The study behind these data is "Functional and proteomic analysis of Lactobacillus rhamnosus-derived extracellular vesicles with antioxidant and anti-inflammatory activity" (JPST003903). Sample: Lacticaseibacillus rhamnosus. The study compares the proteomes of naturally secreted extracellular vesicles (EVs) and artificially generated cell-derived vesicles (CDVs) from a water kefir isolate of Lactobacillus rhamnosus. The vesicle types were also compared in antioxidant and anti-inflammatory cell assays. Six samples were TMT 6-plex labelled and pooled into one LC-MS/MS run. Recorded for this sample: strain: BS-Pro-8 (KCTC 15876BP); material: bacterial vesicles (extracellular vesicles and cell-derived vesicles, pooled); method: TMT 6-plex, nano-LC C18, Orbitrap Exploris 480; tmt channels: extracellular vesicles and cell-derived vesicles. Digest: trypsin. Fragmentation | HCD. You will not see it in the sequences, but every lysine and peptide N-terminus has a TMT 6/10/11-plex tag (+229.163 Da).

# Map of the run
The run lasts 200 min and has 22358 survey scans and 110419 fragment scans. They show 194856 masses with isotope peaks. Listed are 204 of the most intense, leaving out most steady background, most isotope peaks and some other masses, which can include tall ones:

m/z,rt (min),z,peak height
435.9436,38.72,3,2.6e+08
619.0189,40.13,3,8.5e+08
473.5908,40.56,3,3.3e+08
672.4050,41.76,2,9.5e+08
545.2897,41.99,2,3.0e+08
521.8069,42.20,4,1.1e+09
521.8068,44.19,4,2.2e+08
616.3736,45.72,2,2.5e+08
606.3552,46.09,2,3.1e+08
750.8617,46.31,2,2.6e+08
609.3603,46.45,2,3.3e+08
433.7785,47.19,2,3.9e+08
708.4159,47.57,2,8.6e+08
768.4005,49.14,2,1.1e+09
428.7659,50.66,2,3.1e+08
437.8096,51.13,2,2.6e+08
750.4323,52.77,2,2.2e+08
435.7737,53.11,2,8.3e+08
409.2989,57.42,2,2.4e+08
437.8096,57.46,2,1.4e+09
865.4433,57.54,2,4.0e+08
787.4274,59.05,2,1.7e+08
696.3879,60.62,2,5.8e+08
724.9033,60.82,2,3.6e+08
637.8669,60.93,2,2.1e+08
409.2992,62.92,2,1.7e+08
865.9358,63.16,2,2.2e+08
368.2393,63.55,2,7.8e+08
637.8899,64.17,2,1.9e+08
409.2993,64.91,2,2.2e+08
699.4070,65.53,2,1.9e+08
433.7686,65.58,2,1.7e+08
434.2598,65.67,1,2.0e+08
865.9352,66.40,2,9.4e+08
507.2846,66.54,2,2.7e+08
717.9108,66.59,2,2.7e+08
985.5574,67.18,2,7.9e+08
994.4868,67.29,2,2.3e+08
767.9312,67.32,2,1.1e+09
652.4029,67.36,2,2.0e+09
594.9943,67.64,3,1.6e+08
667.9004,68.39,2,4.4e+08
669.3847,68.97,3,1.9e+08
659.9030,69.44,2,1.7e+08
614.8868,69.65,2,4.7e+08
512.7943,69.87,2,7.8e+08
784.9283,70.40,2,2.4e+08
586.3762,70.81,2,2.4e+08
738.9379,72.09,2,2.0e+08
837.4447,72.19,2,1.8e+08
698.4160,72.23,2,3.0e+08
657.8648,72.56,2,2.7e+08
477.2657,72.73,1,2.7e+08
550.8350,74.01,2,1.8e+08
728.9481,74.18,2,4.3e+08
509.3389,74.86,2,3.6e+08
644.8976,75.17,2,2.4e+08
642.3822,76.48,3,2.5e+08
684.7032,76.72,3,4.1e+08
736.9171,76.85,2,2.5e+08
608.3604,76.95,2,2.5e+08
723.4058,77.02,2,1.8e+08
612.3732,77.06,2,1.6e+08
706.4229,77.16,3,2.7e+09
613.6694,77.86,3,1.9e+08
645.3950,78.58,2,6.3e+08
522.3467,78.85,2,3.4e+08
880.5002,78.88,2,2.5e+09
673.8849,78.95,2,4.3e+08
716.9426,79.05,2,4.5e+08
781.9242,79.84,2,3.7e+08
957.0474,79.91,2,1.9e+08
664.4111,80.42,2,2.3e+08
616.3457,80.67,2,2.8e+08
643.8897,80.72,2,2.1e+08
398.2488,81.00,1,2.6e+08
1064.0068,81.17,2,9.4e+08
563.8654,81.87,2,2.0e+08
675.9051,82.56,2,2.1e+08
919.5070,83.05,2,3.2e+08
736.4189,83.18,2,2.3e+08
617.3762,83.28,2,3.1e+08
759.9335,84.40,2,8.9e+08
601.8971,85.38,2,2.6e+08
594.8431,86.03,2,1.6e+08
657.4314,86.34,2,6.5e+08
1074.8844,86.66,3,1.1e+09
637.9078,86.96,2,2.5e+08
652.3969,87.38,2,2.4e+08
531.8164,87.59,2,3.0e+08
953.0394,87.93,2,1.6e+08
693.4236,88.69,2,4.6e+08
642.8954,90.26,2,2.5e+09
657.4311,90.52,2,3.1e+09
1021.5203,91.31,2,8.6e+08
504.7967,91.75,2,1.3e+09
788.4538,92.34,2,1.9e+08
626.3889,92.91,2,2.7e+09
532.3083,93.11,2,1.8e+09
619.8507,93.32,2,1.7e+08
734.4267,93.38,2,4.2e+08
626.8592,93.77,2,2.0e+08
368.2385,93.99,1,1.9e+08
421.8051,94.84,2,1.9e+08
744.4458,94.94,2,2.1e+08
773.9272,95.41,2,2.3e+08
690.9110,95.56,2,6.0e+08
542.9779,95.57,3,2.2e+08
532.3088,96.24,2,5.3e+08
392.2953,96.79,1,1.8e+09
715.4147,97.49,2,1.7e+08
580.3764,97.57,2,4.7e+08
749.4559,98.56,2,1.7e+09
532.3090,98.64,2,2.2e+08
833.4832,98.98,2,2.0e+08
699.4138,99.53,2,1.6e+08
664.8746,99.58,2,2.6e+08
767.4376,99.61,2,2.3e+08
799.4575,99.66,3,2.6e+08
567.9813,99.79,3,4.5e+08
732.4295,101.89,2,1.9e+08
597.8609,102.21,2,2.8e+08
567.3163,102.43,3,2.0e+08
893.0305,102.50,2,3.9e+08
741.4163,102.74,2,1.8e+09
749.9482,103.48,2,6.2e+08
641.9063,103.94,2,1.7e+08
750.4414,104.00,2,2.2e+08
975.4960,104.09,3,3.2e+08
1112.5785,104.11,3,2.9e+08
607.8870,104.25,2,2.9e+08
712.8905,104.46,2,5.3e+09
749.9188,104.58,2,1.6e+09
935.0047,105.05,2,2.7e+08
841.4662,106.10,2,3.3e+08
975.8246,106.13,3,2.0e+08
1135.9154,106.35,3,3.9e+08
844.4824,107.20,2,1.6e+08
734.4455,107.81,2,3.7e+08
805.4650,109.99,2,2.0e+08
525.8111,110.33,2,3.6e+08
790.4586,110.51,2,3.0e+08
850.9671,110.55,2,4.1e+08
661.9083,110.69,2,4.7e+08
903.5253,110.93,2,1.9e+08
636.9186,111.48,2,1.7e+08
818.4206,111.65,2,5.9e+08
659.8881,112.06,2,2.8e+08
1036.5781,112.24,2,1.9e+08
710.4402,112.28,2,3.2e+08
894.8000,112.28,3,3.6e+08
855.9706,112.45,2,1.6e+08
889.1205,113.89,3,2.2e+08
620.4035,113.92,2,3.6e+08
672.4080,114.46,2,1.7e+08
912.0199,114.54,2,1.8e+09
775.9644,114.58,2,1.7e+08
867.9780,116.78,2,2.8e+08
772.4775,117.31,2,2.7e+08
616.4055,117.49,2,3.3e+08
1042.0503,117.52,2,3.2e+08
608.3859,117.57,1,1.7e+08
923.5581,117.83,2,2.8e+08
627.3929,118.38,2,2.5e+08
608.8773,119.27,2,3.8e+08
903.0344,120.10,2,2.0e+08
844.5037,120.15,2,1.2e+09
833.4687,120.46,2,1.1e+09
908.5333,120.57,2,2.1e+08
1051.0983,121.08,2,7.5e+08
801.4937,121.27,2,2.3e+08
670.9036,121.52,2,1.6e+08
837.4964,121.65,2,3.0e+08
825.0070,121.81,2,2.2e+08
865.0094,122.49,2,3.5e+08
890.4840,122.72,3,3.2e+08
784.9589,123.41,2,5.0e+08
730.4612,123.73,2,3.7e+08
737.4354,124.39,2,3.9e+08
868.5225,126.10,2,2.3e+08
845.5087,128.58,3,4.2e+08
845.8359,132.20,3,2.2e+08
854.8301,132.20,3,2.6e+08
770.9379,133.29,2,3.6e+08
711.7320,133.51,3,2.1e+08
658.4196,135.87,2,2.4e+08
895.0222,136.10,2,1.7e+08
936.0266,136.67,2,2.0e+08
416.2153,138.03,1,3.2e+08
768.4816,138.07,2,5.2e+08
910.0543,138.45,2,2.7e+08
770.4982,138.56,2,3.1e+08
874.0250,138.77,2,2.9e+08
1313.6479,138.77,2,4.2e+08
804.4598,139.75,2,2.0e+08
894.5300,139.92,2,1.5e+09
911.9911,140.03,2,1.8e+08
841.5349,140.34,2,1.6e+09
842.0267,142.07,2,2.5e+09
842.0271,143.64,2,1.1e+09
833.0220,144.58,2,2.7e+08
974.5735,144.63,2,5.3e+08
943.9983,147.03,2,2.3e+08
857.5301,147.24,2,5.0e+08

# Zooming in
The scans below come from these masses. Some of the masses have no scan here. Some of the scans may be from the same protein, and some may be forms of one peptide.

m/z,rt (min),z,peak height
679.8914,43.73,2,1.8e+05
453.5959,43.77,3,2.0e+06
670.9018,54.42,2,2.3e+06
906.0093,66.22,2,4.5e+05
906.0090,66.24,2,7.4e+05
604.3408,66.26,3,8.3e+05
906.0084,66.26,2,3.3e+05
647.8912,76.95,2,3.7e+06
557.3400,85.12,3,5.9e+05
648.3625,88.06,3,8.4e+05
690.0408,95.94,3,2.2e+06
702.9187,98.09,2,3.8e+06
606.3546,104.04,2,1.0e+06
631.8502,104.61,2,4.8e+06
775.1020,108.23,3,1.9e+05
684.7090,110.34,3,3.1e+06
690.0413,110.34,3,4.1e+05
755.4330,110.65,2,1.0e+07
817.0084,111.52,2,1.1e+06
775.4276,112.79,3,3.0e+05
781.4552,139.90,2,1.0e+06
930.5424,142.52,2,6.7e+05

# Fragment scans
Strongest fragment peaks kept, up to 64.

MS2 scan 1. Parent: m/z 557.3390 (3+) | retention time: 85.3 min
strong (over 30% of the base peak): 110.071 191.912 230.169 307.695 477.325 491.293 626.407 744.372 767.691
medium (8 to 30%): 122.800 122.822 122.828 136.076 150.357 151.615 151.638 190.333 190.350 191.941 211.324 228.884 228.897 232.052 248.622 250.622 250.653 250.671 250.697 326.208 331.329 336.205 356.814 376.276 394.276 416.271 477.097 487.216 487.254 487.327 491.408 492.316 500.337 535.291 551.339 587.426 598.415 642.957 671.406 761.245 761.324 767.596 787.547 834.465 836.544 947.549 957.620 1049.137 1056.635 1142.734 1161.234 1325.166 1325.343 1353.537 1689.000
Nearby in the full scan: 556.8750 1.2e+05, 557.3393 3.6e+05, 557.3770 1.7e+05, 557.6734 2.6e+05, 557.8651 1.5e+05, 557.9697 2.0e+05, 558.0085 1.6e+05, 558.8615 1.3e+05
Match: VSPLPIYGHTK
Est. probability: 0.99
Protein: Metallo-beta-lactamase domain-containing protein (CYJ91_00490, A0AAP8LWN4)
Fragment matches: 110.071 [Imm-H], 136.076 [Imm-Y], 230.169 [whole tag], 307.695 [y3²⁺], 336.205 [y4²⁺], 376.276 [y1], 416.271 [b2], 477.325 [y2], 551.339 [p-H2O³⁺], 598.415 [a4], 626.407 [b4], 671.406 [y4], 834.465 [y5], 836.544 [b6], 947.549 [y6], 1056.635 [b8]

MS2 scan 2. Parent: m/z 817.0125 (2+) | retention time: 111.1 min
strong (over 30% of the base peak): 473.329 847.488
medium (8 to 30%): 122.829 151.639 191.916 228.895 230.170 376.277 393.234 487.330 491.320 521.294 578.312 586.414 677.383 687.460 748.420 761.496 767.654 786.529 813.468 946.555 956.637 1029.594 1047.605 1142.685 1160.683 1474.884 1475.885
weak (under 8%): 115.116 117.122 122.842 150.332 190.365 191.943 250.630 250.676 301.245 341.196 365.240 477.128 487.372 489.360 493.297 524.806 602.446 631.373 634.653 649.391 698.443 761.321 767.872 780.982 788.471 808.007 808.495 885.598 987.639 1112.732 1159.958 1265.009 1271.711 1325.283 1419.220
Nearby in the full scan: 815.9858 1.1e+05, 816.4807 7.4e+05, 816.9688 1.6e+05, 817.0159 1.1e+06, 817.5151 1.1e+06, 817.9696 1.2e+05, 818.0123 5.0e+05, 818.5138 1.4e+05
Match: YQGVAVVTIPK
Est. probability: 0.99
Protein: Pyruvate oxidase (spxB, A0A508Z1H3)
Fragment matches: 230.170 [whole tag], 365.240 [a1], 376.277 [y1], 393.234 [b1], 473.329 [y2], 493.297 [a2], 521.294 [b2], 578.312 [b3], 586.414 [y3], 649.391 [a4], 677.383 [b4], 687.460 [y4], 748.420 [b5], 786.529 [y5], 808.007 [p-H2O²⁺], 808.495 [p-NH3²⁺], 847.488 [b6], 885.598 [y6], 946.555 [b7], 956.637 [y7], 1029.594 [b8-H2O], 1047.605 [b8], 1112.732 [y9], 1142.685 [b9-H2O], 1160.683 [b9]

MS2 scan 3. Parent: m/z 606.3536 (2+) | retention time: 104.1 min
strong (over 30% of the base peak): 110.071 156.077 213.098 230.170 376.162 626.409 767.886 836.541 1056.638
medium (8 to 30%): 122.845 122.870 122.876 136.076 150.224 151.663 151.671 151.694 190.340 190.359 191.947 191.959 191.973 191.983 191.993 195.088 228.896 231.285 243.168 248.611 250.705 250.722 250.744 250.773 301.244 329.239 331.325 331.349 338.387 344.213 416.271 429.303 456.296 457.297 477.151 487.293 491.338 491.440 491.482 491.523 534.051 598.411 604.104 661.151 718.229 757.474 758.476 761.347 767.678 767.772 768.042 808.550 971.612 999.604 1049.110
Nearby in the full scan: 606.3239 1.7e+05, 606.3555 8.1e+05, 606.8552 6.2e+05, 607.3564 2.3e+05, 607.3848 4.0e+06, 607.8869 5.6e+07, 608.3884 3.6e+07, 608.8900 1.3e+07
Against scan 1, the neutral mass is about 458.30 Da lighter. The peaks in common include that scan's b2, b4, b6 and b8. Shifted by that mass: scan 1's y4 to 213.098 (y2 here), y5 to 376.162 (y3 here).
Match: VSPLPIYGH
Est. probability: 0.99
Protein: Metallo-beta-lactamase domain-containing protein (CYJ91_00490, A0AAP8LWN4)
Fragment matches: 110.071 [Imm-H], 136.076 [Imm-Y], 156.077 [y1], 195.088 [y2-H2O], 213.098 [y2], 230.170 [whole tag], 301.244 [a1], 329.239 [b1], 376.162 [y3], 416.271 [b2], 487.293 [internal-LPIY], 598.411 [a4], 626.409 [b4], 808.550 [a6], 836.541 [b6], 971.612 [a7], 999.604 [b7], 1056.638 [b8]

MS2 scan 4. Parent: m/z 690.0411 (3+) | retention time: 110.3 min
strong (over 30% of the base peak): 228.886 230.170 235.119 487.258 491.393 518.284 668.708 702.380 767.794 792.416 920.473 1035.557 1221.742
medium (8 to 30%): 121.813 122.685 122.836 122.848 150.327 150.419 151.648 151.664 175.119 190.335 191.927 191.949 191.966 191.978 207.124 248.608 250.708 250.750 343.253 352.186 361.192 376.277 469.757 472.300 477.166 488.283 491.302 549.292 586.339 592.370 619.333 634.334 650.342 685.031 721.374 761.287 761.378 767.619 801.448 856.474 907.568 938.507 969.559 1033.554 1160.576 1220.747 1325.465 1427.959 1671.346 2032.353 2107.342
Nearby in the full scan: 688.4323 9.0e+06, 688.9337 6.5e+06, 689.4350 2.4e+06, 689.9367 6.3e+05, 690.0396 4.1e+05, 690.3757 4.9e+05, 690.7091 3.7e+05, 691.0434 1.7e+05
Match: TAM(ox)TAAQLPHVVDEAIR
Est. probability: 0.99
Protein: Pyruvate oxidase (spxB, A0A508Z1H3)
Fragment matches: 175.119 [y1], 230.170 [whole tag], 469.757 [y8²⁺], 488.283 [y4], 518.284 [y9²⁺], 549.292 [b3], 586.339 [b4-CH4SO], 634.334 [b10²⁺], 650.342 [b4], 668.708 [p-CH4SO³⁺], 702.380 [y6], 721.374 [b5], 792.416 [b6], 801.448 [y7], 856.474 [b7-CH4SO], 920.473 [b7], 938.507 [y8], 969.559 [b8-CH4SO], 1033.554 [b8], 1035.557 [y9]

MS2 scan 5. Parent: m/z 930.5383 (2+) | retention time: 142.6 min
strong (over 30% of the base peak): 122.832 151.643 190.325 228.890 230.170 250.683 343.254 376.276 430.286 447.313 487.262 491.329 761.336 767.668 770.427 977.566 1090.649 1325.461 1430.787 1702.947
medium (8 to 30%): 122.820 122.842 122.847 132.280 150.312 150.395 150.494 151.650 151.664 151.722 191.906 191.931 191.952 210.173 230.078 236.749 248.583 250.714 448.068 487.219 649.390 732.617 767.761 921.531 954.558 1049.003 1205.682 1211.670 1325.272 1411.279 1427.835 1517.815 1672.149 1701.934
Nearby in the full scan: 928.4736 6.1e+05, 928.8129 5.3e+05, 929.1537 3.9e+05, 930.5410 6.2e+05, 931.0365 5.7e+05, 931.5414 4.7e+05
Match: LSPQDIASAVAMAK
Est. probability: 0.99
Protein: PhoH-like protein (E6L36_07065, A0A179ZYC4)
Fragment matches: 230.170 [whole tag], 343.254 [b1], 376.276 [y1], 430.286 [b2], 447.313 [y2], 649.390 [y4], 770.427 [b5], 921.531 [p-H2O²⁺], 977.566 [y8], 1090.649 [y9], 1205.682 [y10], 1430.787 [y12], 1517.815 [y13]

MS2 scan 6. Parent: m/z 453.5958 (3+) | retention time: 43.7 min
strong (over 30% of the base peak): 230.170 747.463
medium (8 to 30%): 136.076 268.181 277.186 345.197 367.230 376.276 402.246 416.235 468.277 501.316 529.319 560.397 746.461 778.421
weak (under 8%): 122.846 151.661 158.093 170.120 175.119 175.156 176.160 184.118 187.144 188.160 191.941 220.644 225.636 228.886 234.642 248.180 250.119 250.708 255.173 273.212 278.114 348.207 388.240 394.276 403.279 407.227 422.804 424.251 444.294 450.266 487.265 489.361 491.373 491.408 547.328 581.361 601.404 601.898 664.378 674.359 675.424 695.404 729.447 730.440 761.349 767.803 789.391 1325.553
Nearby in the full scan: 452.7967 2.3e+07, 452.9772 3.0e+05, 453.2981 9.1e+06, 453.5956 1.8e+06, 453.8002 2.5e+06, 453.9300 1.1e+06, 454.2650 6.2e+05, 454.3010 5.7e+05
Match: HTINYVQVR
Est. probability: 0.99
Protein: Pyruvate oxidase (spxB, A0A508Z1H3)
Fragment matches: 136.076 [Imm-Y], 158.093 [y1-NH3], 175.119 [y1], 184.118 [b1²⁺], 225.636 [b2-H2O²⁺], 230.170 [whole tag], 234.642 [b2²⁺], 348.207 [b4²⁺], 367.230 [b1], 402.246 [y3], 450.266 [b2-H2O], 468.277 [b2], 501.316 [y4], 581.361 [b3], 664.378 [y5], 695.404 [b4], 778.421 [y6]

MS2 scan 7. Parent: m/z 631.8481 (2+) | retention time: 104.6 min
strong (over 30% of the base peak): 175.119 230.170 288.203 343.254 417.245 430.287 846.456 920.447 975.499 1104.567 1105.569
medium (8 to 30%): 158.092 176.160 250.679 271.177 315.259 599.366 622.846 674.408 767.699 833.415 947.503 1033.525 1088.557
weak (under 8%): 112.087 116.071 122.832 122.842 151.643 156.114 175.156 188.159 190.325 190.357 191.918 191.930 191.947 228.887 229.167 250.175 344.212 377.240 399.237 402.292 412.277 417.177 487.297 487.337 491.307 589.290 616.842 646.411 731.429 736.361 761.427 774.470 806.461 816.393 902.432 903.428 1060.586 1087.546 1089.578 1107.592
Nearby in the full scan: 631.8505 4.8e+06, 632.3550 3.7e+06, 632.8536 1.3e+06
Match: ISPFGDELR
Est. probability: 0.90
Protein: PhoH-like protein (E6L36_07065, A0A179ZYC4)
Fragment matches: 112.087 [Imm-R-NH3], 158.092 [y1-NH3], 175.119 [y1], 230.170 [whole tag], 271.177 [y2-NH3], 288.203 [y2], 315.259 [a1], 343.254 [b1], 399.237 [y3-H2O], 402.292 [a2], 412.277 [b2-H2O], 417.177 [internal-PFGD], 417.245 [y3], 430.287 [b2], 589.290 [y5], 622.846 [p-H2O²⁺], 646.411 [a4], 674.408 [b4], 731.429 [b5], 736.361 [y6], 816.393 [y7-NH3], 833.415 [y7], 846.456 [b6], 902.432 [y8-H2O], 903.428 [y8-NH3], 920.447 [y8], 947.503 [a7], 975.499 [b7]

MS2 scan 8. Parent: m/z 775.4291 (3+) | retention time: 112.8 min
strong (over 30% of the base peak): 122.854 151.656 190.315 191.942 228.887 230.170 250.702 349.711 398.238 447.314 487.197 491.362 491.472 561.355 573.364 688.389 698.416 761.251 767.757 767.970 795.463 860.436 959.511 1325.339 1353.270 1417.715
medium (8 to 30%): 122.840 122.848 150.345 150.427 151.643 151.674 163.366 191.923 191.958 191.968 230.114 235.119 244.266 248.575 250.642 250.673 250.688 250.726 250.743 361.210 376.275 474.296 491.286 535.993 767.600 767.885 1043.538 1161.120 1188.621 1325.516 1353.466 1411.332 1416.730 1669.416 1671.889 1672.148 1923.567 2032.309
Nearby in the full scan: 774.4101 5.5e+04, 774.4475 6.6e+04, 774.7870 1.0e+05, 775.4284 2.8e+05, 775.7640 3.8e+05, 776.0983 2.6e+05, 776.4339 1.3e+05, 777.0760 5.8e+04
Match: MIVN(deam)GDVTQIDLPHNAK
Est. probability: 0.99
Protein: PhoH-like protein (E6L36_07065, A0A179ZYC4)
Fragment matches: 230.170 [whole tag], 349.711 [y4²⁺], 361.210 [b1], 376.275 [y1], 398.238 [y5²⁺], 447.314 [y2], 474.296 [b2], 561.355 [y3], 573.364 [b3], 688.389 [b4], 698.416 [y4], 795.463 [y5], 860.436 [b6], 959.511 [b7], 1043.538 [b8-NH3], 1188.621 [b9], 1416.730 [b11]

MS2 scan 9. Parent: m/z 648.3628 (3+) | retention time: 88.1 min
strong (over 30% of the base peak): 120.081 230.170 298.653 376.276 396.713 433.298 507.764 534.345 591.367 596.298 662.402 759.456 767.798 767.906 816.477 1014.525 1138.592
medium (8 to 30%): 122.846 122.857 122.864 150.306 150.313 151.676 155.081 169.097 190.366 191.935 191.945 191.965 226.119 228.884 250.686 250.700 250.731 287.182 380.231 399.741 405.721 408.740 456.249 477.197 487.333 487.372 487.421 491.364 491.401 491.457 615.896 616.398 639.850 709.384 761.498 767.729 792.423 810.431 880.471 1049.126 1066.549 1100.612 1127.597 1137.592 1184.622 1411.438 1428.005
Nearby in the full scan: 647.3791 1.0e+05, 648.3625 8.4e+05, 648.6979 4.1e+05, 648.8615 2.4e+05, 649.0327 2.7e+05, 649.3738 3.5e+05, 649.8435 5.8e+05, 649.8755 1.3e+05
Match: HNDITFGIGPAGTGK
Est. probability: 0.99
Protein: PhoH-like protein (E6L36_07065, A0A179ZYC4)
Fragment matches: 120.081 [Imm-F], 155.081 [internal-GP], 169.097 [internal-PA], 226.119 [internal-GPA], 230.170 [whole tag], 287.182 [y4-H2O²⁺], 298.653 [b3²⁺], 376.276 [y1], 380.231 [y6²⁺], 396.713 [b5-H2O²⁺], 399.741 [y7-H2O²⁺], 405.721 [b5²⁺], 408.740 [y7²⁺], 433.298 [y2], 507.764 [b7²⁺], 534.345 [y3], 591.367 [y4], 596.298 [b3], 662.402 [y5], 709.384 [b4], 759.456 [y6], 792.423 [b5-H2O], 810.431 [b5], 816.477 [y7], 1014.525 [b7], 1127.597 [b8], 1184.622 [b9]

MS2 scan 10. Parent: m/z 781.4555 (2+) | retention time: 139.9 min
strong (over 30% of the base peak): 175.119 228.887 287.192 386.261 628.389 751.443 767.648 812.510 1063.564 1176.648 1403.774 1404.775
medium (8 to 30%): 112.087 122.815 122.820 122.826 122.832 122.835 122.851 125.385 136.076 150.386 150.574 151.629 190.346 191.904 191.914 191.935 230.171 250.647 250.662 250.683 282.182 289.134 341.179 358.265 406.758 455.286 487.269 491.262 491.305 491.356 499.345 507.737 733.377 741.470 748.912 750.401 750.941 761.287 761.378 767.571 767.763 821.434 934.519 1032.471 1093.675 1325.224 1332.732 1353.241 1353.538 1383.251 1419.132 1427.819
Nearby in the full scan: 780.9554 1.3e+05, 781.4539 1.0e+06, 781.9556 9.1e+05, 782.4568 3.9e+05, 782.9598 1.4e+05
Match: GVIEIAPLAYMR
Est. probability: 0.99
Protein: PhoH-like protein (E6L36_07065, A0A179ZYC4)
Fragment matches: 112.087 [Imm-R-NH3], 136.076 [Imm-Y], 175.119 [y1], 230.171 [whole tag], 282.182 [internal-IAP], 287.192 [b1], 289.134 [y2-NH3], 358.265 [a2], 386.261 [b2], 455.286 [internal-VIEI], 499.345 [b3], 628.389 [b4], 733.377 [y6-NH3], 741.470 [b5], 750.401 [y6], 812.510 [b6], 821.434 [y7], 934.519 [y8], 1063.564 [y9], 1093.675 [b9], 1176.648 [y10]

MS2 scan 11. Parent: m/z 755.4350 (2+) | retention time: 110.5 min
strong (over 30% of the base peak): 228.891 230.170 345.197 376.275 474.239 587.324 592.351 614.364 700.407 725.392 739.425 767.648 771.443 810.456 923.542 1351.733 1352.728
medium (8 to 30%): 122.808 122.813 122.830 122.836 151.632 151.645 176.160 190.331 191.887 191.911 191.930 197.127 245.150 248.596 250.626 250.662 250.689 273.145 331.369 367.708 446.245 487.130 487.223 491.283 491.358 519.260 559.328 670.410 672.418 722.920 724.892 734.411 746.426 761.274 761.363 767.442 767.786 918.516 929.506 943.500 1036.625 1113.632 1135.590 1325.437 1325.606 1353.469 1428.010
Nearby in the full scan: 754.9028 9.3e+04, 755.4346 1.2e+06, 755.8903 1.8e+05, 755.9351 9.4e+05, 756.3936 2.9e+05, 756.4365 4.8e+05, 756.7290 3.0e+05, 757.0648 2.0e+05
Match: DEIIAFSEK
Est. probability: 0.99
Protein: Pyruvate oxidase (spxB, A0A508Z1H3)
Fragment matches: 230.170 [whole tag], 345.197 [b1], 376.275 [y1], 446.245 [a2], 474.239 [b2], 559.328 [a3], 587.324 [b3], 592.351 [y3], 700.407 [b4], 739.425 [y4], 746.426 [p-H2O²⁺], 771.443 [b5], 810.456 [y5], 918.516 [b6], 923.542 [y6], 1036.625 [y7]

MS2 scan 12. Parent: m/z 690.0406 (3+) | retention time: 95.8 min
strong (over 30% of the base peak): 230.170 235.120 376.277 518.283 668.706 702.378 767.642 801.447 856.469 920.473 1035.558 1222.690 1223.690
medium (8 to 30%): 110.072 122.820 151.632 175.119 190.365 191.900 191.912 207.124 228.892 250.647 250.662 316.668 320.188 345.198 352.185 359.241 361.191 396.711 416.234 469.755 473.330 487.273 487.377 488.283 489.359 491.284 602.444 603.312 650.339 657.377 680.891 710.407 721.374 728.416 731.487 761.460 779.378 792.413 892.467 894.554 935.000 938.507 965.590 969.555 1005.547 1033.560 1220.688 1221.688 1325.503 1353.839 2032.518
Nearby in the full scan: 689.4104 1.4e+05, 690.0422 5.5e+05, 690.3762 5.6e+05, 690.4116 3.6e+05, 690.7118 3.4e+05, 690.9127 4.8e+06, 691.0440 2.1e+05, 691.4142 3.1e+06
The same precursor as scan 4, but 15 min earlier. Recurring here: scan 4's y1, y4, y6, y7, y8, y8²⁺, y9 and y9²⁺.
Match: TAM(ox)TAAQLPHVVDEAIR
Est. probability: 0.99
Protein: Pyruvate oxidase (spxB, A0A508Z1H3)
Fragment matches: 110.072 [Imm-H], 175.119 [y1], 230.170 [whole tag], 359.241 [y3], 469.755 [y8²⁺], 488.283 [y4], 518.283 [y9²⁺], 603.312 [y5], 650.339 [b4], 657.377 [b5-CH4SO], 668.706 [p-CH4SO³⁺], 702.378 [y6], 721.374 [b5], 728.416 [b6-CH4SO], 792.413 [b6], 801.447 [y7], 856.469 [b7-CH4SO], 920.473 [b7], 938.507 [y8], 969.555 [b8-CH4SO], 1033.560 [b8], 1035.558 [y9]
Another precursor seems to contribute: DAAYEIIK/2 at m/z 690.91, with 376.277 [y1], 416.234 [b2], 487.273 [b3], 489.359 [y2], 602.444 [y3], 731.487 [y4], 779.378 [b5], 892.467 [b6], 894.554 [y5], 965.590 [y6], 1005.547 [b7]

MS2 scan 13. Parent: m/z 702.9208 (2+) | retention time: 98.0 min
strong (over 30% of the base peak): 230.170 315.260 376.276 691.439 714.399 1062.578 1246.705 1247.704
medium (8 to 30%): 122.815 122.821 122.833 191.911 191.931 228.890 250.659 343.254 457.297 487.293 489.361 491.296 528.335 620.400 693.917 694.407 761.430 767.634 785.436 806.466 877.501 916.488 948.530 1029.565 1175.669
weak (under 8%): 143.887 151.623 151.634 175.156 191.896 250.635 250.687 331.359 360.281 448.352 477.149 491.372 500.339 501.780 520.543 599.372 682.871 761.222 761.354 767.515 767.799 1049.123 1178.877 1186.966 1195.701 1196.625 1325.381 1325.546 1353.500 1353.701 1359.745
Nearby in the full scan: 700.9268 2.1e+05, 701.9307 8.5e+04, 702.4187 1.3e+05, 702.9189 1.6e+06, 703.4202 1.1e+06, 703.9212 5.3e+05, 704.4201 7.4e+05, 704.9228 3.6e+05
Match: INAADAMIK
Est. probability: 0.99
Protein: Pyruvate oxidase (spxB, A0A508Z1H3)
Fragment matches: 230.170 [whole tag], 315.260 [a1], 343.254 [b1], 376.276 [y1], 457.297 [b2], 489.361 [y2], 500.339 [a3], 528.335 [b3], 599.372 [b4], 620.400 [y3], 691.439 [y4], 693.917 [p-H2O²⁺], 694.407 [p-NH3²⁺], 714.399 [b5], 785.436 [b6], 806.466 [y5], 877.501 [y6], 1029.565 [b8], 1062.578 [y8]

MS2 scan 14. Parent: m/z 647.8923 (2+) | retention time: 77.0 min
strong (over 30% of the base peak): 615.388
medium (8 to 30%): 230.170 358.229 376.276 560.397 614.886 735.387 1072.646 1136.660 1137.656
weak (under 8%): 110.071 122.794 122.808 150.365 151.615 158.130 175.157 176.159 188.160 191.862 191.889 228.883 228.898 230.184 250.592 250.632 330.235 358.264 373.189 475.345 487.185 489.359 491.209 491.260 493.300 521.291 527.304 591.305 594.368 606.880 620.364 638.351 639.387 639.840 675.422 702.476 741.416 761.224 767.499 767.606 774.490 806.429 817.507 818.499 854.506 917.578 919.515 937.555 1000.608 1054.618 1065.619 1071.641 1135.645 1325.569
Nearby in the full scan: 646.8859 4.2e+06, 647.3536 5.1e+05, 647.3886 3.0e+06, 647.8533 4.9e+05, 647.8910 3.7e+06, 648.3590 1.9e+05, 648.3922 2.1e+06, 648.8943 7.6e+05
Match: QYVDAIK
Est. probability: 0.99
Protein: PhoH-like protein (E6L36_07065, A0A179ZYC4)
Fragment matches: 230.170 [whole tag], 330.235 [a1], 358.229 [b1], 358.264 [y1-H2O], 376.276 [y1], 489.359 [y2], 493.300 [a2], 521.291 [b2], 560.397 [y3], 620.364 [b3], 675.422 [y4], 735.387 [b4], 774.490 [y5], 806.429 [b5], 919.515 [b6], 937.555 [y6]

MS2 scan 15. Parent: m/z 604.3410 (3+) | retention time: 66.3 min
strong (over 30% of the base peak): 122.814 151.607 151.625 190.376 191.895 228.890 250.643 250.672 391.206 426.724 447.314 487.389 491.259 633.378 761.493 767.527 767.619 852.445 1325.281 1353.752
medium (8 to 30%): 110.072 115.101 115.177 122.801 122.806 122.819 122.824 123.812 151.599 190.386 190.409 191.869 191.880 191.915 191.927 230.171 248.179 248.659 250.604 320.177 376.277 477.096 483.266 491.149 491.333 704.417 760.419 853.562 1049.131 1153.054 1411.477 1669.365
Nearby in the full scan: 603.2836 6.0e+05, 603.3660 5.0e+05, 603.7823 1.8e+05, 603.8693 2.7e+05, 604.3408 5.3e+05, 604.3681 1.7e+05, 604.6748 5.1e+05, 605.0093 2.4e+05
Match: HEEVGALAAAGEAK
Est. probability: 0.99
Protein: Pyruvate oxidase (spxB, A0A508Z1H3)
Fragment matches: 110.072 [Imm-H], 230.171 [whole tag], 376.277 [y1], 391.206 [b5²⁺], 426.724 [b6²⁺], 447.314 [y2], 483.266 [b7²⁺], 633.378 [y4], 704.417 [y5], 852.445 [b6]

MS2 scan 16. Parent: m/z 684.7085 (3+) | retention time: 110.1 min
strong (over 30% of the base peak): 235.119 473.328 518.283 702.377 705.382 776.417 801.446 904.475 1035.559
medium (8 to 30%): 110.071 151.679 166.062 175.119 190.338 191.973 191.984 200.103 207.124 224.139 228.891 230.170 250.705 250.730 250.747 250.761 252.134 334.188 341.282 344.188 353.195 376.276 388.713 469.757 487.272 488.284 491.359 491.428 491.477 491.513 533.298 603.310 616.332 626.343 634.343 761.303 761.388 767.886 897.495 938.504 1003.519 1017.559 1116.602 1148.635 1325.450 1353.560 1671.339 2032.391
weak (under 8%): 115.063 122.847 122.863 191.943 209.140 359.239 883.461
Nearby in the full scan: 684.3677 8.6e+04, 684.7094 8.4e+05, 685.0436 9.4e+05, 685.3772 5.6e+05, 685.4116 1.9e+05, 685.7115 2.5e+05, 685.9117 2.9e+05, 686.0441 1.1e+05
Relative to scan 12, the neutral mass is about 16.00 Da lighter. Shared peaks include that scan's y4, y5, y6, y7, y8, y8²⁺, y9 and y9²⁺. Moved by the same mass: scan 12's b4 to 634.343, b5 to 705.382, b6 to 776.417, b7 to 904.475, b8 to 1017.559.
Match: TAMTAAQLPHVVDEAIR
Est. probability: 0.99
Protein: Pyruvate oxidase (spxB, A0A508Z1H3)
Fragment matches: 110.071 [Imm-H], 175.119 [y1], 200.103 [internal-AQ], 207.124 [internal-PH-CO], 230.170 [whole tag], 235.119 [internal-PH], 334.188 [internal-PHV], 359.239 [y3], 469.757 [y8²⁺], 488.284 [y4], 518.283 [y9²⁺], 533.298 [b3], 603.310 [y5], 616.332 [b4-H2O], 626.343 [b10²⁺], 634.343 [b4], 702.377 [y6], 705.382 [b5], 776.417 [b6], 801.446 [y7], 904.475 [b7], 938.504 [y8], 1017.559 [b8], 1035.559 [y9], 1148.635 [y10]

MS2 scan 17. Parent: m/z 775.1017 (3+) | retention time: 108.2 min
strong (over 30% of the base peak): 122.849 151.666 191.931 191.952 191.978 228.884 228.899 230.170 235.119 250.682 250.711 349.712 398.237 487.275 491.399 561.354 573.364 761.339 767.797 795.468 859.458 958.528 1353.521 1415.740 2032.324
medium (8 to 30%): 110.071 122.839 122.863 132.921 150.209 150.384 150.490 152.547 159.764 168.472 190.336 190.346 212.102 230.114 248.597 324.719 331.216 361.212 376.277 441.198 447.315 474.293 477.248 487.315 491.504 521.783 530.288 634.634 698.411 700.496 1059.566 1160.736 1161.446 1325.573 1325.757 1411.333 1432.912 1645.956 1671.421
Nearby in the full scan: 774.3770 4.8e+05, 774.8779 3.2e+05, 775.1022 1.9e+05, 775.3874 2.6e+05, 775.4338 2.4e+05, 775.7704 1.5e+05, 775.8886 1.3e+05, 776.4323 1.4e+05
Against scan 8, the neutral mass is about 0.98 Da lighter. The peaks in common include scan 8's b3, y1, y2, y3, y4, y4²⁺, y5 and y5²⁺. Moved by the same mass: scan 8's b6 to 859.458, b7 to 958.528, b11 to 1415.740.
Match: MIVNGDVTQIDLPHNAK
Est. probability: 0.99
Protein: PhoH-like protein (E6L36_07065, A0A179ZYC4)
Fragment matches: 110.071 [Imm-H], 230.170 [whole tag], 349.712 [y4²⁺], 361.212 [b1], 376.277 [y1], 398.237 [y5²⁺], 447.315 [y2], 474.293 [b2], 561.354 [y3], 573.364 [b3], 698.411 [y4], 795.468 [y5], 859.458 [b6], 958.528 [b7], 1059.566 [b8], 1415.740 [b11]

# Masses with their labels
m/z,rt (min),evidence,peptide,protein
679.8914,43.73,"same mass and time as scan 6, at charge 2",HTINYVQVR,spxB
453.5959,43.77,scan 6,HTINYVQVR,spxB
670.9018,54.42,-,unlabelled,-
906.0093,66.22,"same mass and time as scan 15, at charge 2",HEEVGALAAAGEAK,spxB
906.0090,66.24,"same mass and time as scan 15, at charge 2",HEEVGALAAAGEAK,spxB
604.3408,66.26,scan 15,HEEVGALAAAGEAK,spxB
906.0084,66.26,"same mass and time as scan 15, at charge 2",HEEVGALAAAGEAK,spxB
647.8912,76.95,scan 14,QYVDAIK,PhoH-like protein (A0A179ZYC4)
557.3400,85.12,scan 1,VSPLPIYGHTK,Metallo-beta-lactamase domain-containing protein (A0AAP8LWN4)
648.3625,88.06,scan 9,HNDITFGIGPAGTGK,PhoH-like protein (A0A179ZYC4)
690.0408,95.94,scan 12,TAM(ox)TAAQLPHVVDEAIR,spxB
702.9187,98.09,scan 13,INAADAMIK,spxB
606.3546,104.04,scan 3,VSPLPIYGH,Metallo-beta-lactamase domain-containing protein (A0AAP8LWN4)
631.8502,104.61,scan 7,ISPFGDELR,PhoH-like protein (A0A179ZYC4)
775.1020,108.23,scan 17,MIVNGDVTQIDLPHNAK,PhoH-like protein (A0A179ZYC4)
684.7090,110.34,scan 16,TAMTAAQLPHVVDEAIR,spxB
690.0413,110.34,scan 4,TAM(ox)TAAQLPHVVDEAIR,spxB
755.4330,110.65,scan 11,DEIIAFSEK,spxB
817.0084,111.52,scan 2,YQGVAVVTIPK,spxB
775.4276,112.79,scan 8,MIVN(deam)GDVTQIDLPHNAK,PhoH-like protein (A0A179ZYC4)
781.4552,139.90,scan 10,GVIEIAPLAYMR,PhoH-like protein (A0A179ZYC4)
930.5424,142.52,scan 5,LSPQDIASAVAMAK,PhoH-like protein (A0A179ZYC4)

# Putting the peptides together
- Scans 1 and 3: 2 peptides of Metallo-beta-lactamase domain-containing protein (CYJ91_00490, A0AAP8LWN4). These scans cover residues 84-94 of its 245 residues.
- Scans 2, 4, 6, 11, 12, 13, 15 and 16: 6 peptides of Pyruvate oxidase (spxB, A0A508Z1H3). These scans cover residues 5-13, 43-65, 133-149, 154-164 and 221-229 of its 584 residues.
- Scans 5, 7, 8, 9, 10, 14 and 17: 6 peptides of PhoH-like protein (E6L36_07065, A0A179ZYC4). These scans cover residues 40-48, 76-89, 122-143, 214-225 and 260-276 of its 328 residues.